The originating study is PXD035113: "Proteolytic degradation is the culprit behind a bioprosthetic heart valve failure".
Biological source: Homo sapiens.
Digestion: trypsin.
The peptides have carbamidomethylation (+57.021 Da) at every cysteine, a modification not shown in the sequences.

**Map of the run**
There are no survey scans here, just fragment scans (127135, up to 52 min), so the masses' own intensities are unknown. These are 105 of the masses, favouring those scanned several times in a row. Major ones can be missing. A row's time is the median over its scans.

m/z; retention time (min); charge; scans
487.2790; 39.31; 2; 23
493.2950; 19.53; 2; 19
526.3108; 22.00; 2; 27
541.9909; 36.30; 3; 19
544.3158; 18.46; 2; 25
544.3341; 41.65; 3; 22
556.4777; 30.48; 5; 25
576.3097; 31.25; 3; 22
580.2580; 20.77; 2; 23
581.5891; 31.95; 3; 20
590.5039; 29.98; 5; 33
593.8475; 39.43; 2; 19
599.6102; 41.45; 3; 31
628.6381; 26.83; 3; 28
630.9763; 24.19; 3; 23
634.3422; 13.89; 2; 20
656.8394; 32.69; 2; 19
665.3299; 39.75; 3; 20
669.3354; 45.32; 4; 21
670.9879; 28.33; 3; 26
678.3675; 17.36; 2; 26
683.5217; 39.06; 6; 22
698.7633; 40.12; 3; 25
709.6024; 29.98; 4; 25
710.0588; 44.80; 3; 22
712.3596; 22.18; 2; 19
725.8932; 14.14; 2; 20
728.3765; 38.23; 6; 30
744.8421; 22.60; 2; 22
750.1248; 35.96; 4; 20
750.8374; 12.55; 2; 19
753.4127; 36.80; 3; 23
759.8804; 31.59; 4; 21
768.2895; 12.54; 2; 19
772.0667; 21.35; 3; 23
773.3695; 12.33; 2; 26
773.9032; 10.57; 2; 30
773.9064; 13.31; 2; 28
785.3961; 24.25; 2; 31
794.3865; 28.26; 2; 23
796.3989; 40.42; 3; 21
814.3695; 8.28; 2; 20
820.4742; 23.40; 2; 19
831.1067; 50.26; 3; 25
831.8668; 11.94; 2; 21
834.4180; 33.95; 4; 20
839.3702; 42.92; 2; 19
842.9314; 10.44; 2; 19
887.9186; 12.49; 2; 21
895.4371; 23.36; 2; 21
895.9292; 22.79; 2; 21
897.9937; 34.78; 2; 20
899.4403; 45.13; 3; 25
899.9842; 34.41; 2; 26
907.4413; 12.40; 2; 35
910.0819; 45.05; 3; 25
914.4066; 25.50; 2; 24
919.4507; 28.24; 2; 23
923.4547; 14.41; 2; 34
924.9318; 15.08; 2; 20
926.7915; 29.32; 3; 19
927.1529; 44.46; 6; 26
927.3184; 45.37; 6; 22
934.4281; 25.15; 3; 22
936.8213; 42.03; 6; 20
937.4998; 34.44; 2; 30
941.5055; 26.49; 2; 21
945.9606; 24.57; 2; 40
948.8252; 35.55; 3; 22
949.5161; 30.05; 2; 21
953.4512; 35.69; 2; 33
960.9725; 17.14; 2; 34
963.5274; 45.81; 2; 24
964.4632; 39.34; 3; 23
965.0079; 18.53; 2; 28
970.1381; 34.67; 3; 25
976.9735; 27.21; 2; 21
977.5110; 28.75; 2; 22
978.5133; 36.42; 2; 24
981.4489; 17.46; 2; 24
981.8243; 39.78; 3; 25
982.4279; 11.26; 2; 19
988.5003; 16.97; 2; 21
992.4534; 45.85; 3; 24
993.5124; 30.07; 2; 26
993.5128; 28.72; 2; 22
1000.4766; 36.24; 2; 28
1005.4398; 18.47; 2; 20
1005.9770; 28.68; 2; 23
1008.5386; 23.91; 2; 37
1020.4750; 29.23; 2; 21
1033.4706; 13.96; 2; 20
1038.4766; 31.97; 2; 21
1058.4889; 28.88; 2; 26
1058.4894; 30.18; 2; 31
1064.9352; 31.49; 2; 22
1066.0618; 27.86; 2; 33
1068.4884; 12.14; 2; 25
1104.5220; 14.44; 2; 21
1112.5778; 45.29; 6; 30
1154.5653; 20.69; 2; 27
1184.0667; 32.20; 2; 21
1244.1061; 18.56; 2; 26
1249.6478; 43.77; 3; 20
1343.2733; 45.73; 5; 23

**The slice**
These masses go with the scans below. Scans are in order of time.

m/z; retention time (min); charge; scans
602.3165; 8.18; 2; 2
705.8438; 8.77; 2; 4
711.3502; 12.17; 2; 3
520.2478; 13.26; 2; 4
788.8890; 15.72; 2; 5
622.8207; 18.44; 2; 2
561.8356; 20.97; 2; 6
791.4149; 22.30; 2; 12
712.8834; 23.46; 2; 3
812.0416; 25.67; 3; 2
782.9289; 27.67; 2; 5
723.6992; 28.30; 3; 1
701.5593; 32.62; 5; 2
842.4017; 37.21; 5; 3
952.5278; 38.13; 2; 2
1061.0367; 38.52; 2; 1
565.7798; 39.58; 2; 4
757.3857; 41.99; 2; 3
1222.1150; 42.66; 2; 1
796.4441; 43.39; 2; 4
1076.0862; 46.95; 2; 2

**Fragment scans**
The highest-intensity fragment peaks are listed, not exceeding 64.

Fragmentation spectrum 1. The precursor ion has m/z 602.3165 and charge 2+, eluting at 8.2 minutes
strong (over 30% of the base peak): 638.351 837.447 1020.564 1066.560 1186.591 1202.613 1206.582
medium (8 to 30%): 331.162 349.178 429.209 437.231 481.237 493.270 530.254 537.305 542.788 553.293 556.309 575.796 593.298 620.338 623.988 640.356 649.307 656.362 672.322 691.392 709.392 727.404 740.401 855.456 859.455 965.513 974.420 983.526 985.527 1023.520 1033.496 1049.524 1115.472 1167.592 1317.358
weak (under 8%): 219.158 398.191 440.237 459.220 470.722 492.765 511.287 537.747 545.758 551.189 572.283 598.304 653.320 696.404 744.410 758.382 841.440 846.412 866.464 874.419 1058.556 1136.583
Match: ESKPLTAQQTT (99%)
Fragment matches: 349.178 (y3); 649.307 (y6); 859.455 (y8); 656.362 (b6); 727.404 (b7); 855.456 (b8); 983.526 (b9); 542.788 (b10^2); 331.162 (y3-18); 459.220 (y4-18); 530.254 (y5-18); 841.440 (y8-18); 537.305 (b5-18); 638.351 (b6-18); 709.392 (b7-18); 837.447 (b8-18); 965.513 (b9-18); 1066.560 (b10-18); 593.298 (prec-18^2); 429.209 (int TAQQ); 511.287 (int PLTAQ)

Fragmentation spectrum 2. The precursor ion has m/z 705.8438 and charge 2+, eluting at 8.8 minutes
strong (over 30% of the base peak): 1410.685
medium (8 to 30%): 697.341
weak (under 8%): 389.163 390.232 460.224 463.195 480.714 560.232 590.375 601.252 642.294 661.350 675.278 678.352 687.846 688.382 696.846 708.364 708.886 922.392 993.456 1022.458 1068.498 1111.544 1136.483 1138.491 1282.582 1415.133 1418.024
Match: GRCTEGFNVDKK (90%)
Fragment matches: 390.232 (y3); 922.392 (b8); 1136.483 (b10); 460.224 (y8-17^2); 560.232 (b10-17^2); 696.846 (prec-18^2); 697.341 (prec-17^2); 1410.685 (prec)

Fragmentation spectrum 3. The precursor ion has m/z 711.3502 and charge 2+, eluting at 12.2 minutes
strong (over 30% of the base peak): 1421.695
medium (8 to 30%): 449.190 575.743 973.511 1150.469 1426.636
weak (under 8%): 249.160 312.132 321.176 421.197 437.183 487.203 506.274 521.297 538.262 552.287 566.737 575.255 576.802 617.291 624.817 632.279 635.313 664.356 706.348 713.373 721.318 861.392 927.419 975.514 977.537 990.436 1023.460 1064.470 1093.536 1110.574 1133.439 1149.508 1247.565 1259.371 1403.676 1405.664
Match: SSHHPGIAEFPSR (99%)
Fragment matches: 506.274 (y4); 635.313 (y5); 706.348 (y6); 973.511 (y9); 1110.574 (y10); 312.132 (b3); 449.190 (b4); 1247.565 (b12); 1093.536 (y10-17); 421.197 (a4); 1421.695 (prec)

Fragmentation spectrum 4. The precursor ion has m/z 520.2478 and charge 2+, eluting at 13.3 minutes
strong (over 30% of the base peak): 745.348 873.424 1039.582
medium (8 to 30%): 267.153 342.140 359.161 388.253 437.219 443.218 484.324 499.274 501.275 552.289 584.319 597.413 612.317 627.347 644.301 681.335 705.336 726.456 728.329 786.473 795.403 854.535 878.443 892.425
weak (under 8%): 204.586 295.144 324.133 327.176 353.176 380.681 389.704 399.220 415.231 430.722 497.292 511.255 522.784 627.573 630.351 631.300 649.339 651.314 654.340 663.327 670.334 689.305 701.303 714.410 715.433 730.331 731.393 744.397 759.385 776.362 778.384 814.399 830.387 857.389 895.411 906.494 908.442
Match: FFTREPQD (99%)
Fragment matches: 359.161 (y3); 644.301 (y5); 745.348 (y6); 892.425 (y7); 295.144 (b2); 552.289 (b4); 681.335 (b5); 778.384 (b6); 389.704 (b6^2); 728.329 (y6-17); 663.327 (b5-18); 267.153 (a2)

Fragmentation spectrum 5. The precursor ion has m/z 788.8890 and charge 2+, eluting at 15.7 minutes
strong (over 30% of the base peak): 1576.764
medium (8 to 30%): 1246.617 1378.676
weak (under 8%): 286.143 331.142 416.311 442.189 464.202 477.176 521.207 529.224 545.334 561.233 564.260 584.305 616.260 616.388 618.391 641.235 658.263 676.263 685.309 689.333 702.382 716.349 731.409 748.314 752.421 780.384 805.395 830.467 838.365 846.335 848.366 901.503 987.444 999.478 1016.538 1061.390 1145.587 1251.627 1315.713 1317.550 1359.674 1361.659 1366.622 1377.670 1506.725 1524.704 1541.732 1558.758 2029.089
Match: AQMTEDAVDAERLK (99%)
Fragment matches: 545.334 (y4); 616.388 (y5); 731.409 (y6); 830.467 (y7); 901.503 (y8); 1016.538 (y9); 1145.587 (y10); 1246.617 (y11); 1377.670 (y12); 689.333 (y12^2); 331.142 (b3); 561.233 (b5); 676.263 (b6); 1317.550 (b12); 1359.674 (y12-18); 658.263 (b6-18); 780.384 (prec-17^2); 1576.764 (prec); 1378.676 (y12 13C)

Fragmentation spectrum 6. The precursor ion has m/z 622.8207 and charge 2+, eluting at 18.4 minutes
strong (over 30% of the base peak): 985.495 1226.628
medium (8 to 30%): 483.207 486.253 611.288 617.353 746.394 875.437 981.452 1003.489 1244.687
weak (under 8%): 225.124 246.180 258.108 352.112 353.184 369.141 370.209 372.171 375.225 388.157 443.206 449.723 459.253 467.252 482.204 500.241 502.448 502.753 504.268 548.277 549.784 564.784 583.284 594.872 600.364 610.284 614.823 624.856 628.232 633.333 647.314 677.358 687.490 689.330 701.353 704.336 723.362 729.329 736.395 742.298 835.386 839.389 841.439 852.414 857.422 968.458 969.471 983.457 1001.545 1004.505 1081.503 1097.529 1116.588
Match: QLQEELEEVK (99%)
Fragment matches: 246.180 (y2); 375.225 (y3); 504.268 (y4); 617.353 (y5); 746.394 (y6); 875.437 (y7); 1003.489 (y8); 1116.588 (y9); 370.209 (b3); 486.253 (y4-18); 857.422 (y7-18); 985.495 (y8-18); 549.784 (y9-18^2); 225.124 (b2-17); 353.184 (b3-17); 610.284 (b5-18); 723.362 (b6-18); 852.414 (b7-18); 981.452 (b8-18); 1081.503 (b9-17); 258.108 (int QE)

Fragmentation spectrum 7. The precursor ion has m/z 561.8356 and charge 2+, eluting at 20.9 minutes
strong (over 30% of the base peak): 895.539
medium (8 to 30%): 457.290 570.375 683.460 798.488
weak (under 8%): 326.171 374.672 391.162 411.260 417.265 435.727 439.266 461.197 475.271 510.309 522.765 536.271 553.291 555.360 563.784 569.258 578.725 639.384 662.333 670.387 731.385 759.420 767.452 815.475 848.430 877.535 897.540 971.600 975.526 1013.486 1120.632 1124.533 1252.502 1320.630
Match: NIPDLLPGRK (99%)
Fragment matches: 457.290 (y4); 570.375 (y5); 683.460 (y6); 798.488 (y7); 895.539 (y8); 877.535 (y8-18); 439.266 (y8-18^2); 536.271 (b5-17); 326.171 (int IPD)

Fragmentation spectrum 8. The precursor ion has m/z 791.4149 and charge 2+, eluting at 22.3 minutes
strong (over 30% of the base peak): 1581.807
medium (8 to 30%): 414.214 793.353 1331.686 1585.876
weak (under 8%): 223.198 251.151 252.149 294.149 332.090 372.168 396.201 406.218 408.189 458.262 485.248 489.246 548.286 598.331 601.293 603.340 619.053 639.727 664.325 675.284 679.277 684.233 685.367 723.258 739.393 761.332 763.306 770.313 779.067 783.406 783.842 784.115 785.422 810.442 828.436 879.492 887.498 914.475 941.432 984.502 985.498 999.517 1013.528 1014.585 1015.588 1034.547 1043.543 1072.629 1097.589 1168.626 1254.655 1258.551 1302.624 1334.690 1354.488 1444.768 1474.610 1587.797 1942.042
Match: HIYAISSAALSASYK (99%)
Fragment matches: 739.393 (y7); 810.442 (y8); 984.502 (y10); 1097.589 (y11); 1168.626 (y12); 1331.686 (y13); 1444.768 (y14); 251.151 (b2); 414.214 (b3); 485.248 (b4); 598.331 (b5); 685.367 (b6); 914.475 (b9); 396.201 (b3-18); 1254.655 (b13-18)

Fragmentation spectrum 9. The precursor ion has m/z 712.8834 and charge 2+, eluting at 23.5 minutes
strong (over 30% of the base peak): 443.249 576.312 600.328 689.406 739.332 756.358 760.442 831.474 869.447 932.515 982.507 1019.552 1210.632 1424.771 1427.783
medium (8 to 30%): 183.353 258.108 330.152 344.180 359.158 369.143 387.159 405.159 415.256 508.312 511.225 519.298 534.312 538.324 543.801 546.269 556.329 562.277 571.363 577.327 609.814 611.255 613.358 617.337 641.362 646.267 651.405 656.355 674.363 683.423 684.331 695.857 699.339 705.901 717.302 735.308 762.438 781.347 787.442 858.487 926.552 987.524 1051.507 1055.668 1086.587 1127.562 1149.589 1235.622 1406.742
Match: LTEVLLGHNSWR (99%)
Fragment matches: 562.277 (y4); 699.339 (y5); 756.358 (y6); 869.447 (y7); 982.507 (y8); 1210.632 (y10); 656.355 (y11^2); 344.180 (b3); 443.249 (b4); 556.329 (b5); 739.332 (y6-17); 538.324 (b5-18); 651.405 (b6-18); 415.256 (a4); 1424.771 (prec)
Likely interfering peptide: STSESTAALGCLVK (2+, m/z 712.36): 519.298 (y4); 689.406 (y6); 760.442 (y7); 831.474 (y8); 1019.552 (y10)

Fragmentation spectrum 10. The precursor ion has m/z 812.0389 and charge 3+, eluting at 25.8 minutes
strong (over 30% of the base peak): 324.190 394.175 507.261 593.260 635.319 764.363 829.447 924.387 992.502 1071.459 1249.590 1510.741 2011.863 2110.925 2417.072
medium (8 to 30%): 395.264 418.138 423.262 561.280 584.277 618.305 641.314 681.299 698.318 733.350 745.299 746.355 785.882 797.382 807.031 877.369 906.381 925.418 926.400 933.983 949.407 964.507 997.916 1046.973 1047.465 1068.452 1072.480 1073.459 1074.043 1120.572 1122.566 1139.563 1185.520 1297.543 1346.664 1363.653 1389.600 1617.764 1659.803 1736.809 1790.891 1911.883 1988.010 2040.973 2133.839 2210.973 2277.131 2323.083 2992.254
Match: (pyro)-QIVVDKYYQENFCEQICSK (99%)
Fragment matches: 394.175 (y3); 507.261 (y4); 635.319 (y5); 764.363 (y6); 924.387 (y7); 1071.459 (y8); 1185.520 (y9); 593.260 (y9^2); 2011.863 (y15); 2110.925 (y16); 2323.083 (y18); 324.190 (b3); 423.262 (b4); 829.447 (b7); 992.502 (b8); 1120.572 (b9); 1249.590 (b10); 1363.653 (b11); 1510.741 (b12); 2040.973 (b16); 746.355 (y6-18); 906.381 (y7-18); 1297.543 (y10-17); 997.916 (y15-17^2); 1046.973 (y16-18^2); 1047.465 (y16-17^2); 395.264 (a4); 418.138 (int CEQ)

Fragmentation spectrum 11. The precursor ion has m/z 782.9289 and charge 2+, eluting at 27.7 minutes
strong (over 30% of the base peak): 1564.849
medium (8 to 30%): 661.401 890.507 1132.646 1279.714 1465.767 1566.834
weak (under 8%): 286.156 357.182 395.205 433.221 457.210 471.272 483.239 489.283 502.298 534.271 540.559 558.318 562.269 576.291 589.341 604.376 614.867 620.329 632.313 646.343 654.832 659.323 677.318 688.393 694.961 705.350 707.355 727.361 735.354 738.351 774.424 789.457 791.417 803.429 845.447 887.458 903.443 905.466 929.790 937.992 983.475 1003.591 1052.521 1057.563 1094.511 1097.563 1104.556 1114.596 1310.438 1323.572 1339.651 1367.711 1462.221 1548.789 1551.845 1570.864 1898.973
Match: VWFELTQGSITKR (99%)
Fragment matches: 604.376 (y5); 661.401 (y6); 789.457 (y7); 890.507 (y8); 1003.591 (y9); 502.298 (y9^2); 1132.646 (y10); 1279.714 (y11); 1465.767 (y12); 286.156 (b2); 433.221 (b3); 562.269 (b4); 534.271 (a4); 774.424 (prec-17^2); 1564.849 (prec)

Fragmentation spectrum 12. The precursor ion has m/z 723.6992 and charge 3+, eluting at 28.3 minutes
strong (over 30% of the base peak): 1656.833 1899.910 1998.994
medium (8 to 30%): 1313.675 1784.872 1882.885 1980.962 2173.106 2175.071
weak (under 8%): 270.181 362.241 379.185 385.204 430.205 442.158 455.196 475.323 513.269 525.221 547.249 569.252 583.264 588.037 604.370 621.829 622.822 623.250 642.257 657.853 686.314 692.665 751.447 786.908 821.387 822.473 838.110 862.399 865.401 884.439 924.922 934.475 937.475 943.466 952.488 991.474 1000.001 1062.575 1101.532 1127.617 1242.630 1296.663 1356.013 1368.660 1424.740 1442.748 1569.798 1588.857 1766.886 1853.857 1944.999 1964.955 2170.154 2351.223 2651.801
Match: GIVDQSQQAYQEAFEISKK (99%)
Fragment matches: 362.241 (y3); 475.323 (y4); 604.370 (y5); 751.447 (y6); 822.473 (y7); 1242.630 (y10); 621.829 (y10^2); 1313.675 (y11); 1569.798 (y13); 1656.833 (y14); 1784.872 (y15); 1899.910 (y16); 1998.994 (y17); 1000.001 (y17^2); 270.181 (b3); 385.204 (b4); 513.269 (b5); 934.475 (y8-17); 1296.663 (y11-17); 1766.886 (y15-18); 884.439 (y15-17^2); 1882.885 (y16-17); 1980.962 (y17-18); 991.474 (y17-17^2); 583.264 (b6-17)

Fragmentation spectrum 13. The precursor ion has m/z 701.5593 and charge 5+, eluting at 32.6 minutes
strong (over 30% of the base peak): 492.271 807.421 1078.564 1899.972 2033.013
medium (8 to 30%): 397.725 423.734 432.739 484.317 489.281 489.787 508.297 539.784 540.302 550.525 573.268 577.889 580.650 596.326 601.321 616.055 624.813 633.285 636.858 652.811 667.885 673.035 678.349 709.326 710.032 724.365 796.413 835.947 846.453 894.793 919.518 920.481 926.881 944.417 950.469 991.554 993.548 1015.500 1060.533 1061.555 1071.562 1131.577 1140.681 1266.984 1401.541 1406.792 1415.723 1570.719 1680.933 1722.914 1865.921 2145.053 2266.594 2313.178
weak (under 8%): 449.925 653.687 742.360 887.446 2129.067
Match: GHGKKVADALTNAVAHVDDMPNALSALSDLHAHK (90%)
Fragment matches: 492.271 (y4); 807.421 (y7); 920.481 (y8); 1078.564 (y10); 539.784 (y10^2); 596.326 (y11^2); 508.297 (b5); 432.739 (b9^2); 489.281 (b10^2); 1899.972 (b19); 950.469 (b19^2); 710.032 (b21^3); 2313.178 (b23); 1060.533 (y10-18); 846.453 (b9-18); 423.734 (b9-18^2); 1061.555 (b11-17)

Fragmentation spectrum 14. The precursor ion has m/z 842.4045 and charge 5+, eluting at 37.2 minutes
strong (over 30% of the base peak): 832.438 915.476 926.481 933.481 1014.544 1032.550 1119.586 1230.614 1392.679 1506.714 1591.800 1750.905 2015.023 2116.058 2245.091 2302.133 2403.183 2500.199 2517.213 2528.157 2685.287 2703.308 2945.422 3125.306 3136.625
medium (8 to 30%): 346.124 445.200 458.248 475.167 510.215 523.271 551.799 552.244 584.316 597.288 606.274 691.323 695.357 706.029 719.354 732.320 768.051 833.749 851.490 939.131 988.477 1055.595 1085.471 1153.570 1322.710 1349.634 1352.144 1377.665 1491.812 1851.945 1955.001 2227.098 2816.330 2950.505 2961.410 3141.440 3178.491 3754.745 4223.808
Match: YFAHSILTVSEEEWNTGQTYTCVVAHEALPNRVTER (90%)
Fragment matches: 1055.595 (y9); 1491.812 (y13); 1750.905 (y15); 584.316 (y15^3); 1851.945 (y16); 926.481 (y16^2); 2015.023 (y17); 2116.058 (y18); 706.029 (y18^3); 1230.614 (y32^3); 606.274 (b5); 719.354 (b6); 832.438 (b7); 933.481 (b8); 1032.550 (b9); 1119.586 (b10); 1377.665 (b12); 1506.714 (b13); 2816.330 (b24); 2227.098 (y19-17); 2685.287 (y23-17); 915.476 (b8-18); 458.248 (b8-18^2); 1014.544 (b9-18); 346.124 (int SEE); 475.167 (int SEEE)

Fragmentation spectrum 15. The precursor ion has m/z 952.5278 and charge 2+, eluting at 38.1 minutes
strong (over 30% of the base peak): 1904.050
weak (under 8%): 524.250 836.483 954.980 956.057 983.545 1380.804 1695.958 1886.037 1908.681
Match: HASLDKFLASVSTVLTSK (60%) / something unlisted (40%)
Fragment matches: 1380.804 (y13); 1695.958 (y16); 524.250 (b5); 983.545 (b9); 1904.050 (prec)

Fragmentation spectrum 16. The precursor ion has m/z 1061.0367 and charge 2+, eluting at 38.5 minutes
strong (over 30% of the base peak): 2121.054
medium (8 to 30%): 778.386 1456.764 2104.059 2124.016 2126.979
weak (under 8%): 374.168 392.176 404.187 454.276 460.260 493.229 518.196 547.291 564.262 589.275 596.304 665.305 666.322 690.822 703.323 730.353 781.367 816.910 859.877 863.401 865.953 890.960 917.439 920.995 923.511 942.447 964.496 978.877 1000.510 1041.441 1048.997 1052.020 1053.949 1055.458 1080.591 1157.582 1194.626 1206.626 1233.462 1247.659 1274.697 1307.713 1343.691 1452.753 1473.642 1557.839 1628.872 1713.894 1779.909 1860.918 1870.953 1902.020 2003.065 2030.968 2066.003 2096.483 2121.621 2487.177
Match: FDPAKLDQIESVITATSANT (90%)
Fragment matches: 392.176 (y4); 493.229 (y5); 564.262 (y6); 665.305 (y7); 778.386 (y8); 964.496 (y10); 1206.626 (y12); 1157.582 (b10); 1343.691 (b12); 1456.764 (b13); 1557.839 (b14); 1628.872 (b15); 374.168 (y4-18); 920.995 (y18-18^2); 1870.953 (b18-17); 1052.020 (prec-18^2)

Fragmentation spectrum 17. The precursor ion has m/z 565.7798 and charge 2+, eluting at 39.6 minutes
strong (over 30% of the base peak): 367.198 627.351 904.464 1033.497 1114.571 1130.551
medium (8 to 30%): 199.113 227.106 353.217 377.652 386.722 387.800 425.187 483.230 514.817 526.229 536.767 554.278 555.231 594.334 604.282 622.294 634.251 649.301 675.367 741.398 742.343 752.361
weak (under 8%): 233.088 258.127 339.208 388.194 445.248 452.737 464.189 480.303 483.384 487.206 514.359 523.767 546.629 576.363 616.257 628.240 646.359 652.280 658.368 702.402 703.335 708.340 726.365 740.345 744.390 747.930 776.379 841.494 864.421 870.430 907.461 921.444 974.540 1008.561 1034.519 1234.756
Match: PEYNFIGYK (99%)
Fragment matches: 367.198 (y3); 627.351 (y5); 741.398 (y6); 904.464 (y7); 452.737 (y7^2); 1033.497 (y8); 227.106 (b2); 634.251 (b5-17); 199.113 (a2); 425.187 (int YNF)

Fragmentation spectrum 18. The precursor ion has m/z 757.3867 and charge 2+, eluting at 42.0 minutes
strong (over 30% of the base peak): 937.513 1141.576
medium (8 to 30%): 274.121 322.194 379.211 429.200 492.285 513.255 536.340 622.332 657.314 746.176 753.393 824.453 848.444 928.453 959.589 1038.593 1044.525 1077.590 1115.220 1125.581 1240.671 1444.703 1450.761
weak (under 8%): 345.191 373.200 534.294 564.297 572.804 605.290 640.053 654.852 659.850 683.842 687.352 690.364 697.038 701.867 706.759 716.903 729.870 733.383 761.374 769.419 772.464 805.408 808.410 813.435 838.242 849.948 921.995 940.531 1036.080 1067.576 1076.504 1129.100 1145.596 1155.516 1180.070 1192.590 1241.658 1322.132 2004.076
Match: AAMVGM(ox)LANFLGFR (98%)
Fragment matches: 379.211 (y3); 492.285 (y4); 753.393 (y6); 824.453 (y7); 937.513 (y8); 1141.576 (y10); 1240.671 (y11); 274.121 (b3); 761.374 (b8); 1192.590 (b12); 622.332 (y5-17); 1077.590 (y10-64)

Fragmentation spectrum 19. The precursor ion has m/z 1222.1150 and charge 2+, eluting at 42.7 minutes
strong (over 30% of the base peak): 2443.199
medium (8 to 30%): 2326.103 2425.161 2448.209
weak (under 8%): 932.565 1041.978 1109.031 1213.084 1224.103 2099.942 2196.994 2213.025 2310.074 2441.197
Match: QNCELFEQLGEYKFQNALLV (60%) / something unlisted (40%)
Fragment matches: 932.565 (y8); 2099.942 (b17); 2213.025 (b18); 2326.103 (b19); 1041.978 (b17-17^2); 1213.084 (prec-18^2); 2443.199 (prec)

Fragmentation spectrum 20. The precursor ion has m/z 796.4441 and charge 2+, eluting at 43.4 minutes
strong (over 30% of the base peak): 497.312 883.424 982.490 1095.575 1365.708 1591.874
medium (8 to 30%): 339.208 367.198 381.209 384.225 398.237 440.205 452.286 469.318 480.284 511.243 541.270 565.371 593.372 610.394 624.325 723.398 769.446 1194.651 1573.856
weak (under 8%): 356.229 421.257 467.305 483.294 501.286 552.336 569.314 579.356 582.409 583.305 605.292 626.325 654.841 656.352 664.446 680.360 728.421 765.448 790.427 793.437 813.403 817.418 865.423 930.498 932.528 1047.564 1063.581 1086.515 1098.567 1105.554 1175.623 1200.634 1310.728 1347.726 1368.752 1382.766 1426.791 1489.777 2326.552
Match: LLGNVLVCVLAHHF (99%)
Fragment matches: 440.205 (y3); 511.243 (y4); 624.325 (y5); 723.398 (y6); 883.424 (y7); 982.490 (y8); 1095.575 (y9); 1194.651 (y10); 654.841 (y11^2); 1365.708 (y12); 398.237 (b4); 497.312 (b5); 610.394 (b6); 1426.791 (b13); 381.209 (b4-17); 480.284 (b5-17); 593.372 (b6-17); 1591.874 (prec); 384.225 (int LGNV); 421.257 (int VLAH)

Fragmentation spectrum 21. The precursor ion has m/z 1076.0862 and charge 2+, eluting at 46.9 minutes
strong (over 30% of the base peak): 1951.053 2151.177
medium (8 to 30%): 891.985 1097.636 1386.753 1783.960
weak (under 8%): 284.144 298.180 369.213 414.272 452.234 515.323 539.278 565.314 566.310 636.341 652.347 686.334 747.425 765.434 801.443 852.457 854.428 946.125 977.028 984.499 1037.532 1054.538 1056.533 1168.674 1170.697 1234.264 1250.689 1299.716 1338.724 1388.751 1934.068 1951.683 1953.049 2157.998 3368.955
Match: SLPAPWLSMAPVSWITPGLK (99%)
Fragment matches: 414.272 (y4); 515.323 (y5); 1097.636 (y10); 1168.674 (y11); 1299.716 (y12); 1386.753 (y13); 891.985 (y16^2); 1951.053 (y18); 298.180 (b3); 369.213 (b4); 652.347 (b6); 765.434 (b7); 852.457 (b8); 1054.538 (b10); 747.425 (b7-18); 2151.177 (prec); 565.314 (int PAPWL); 686.334 (int PWLSMA)

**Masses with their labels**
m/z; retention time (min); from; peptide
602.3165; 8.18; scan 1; ESKPLTAQQTT
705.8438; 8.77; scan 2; GRCTEGFNVDKK
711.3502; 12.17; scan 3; SSHHPGIAEFPSR
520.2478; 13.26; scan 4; FFTREPQD
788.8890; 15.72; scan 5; AQMTEDAVDAERLK
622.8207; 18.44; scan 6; QLQEELEEVK
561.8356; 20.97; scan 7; NIPDLLPGRK
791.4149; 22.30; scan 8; HIYAISSAALSASYK
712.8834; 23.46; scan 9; LTEVLLGHNSWR
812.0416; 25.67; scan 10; (pyro)-QIVVDKYYQENFCEQICSK
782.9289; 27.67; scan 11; VWFELTQGSITKR
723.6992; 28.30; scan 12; GIVDQSQQAYQEAFEISKK
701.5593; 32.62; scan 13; GHGKKVADALTNAVAHVDDMPNALSALSDLHAHK
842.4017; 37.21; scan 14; YFAHSILTVSEEEWNTGQTYTCVVAHEALPNRVTER
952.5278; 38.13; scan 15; HASLDKFLASVSTVLTSK (uncertain)
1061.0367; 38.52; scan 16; FDPAKLDQIESVITATSANT
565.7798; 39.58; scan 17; PEYNFIGYK
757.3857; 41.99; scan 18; AAMVGM(ox)LANFLGFR
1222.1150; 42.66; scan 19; QNCELFEQLGEYKFQNALLV (uncertain)
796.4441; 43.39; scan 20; LLGNVLVCVLAHHF
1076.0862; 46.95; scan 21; SLPAPWLSMAPVSWITPGLK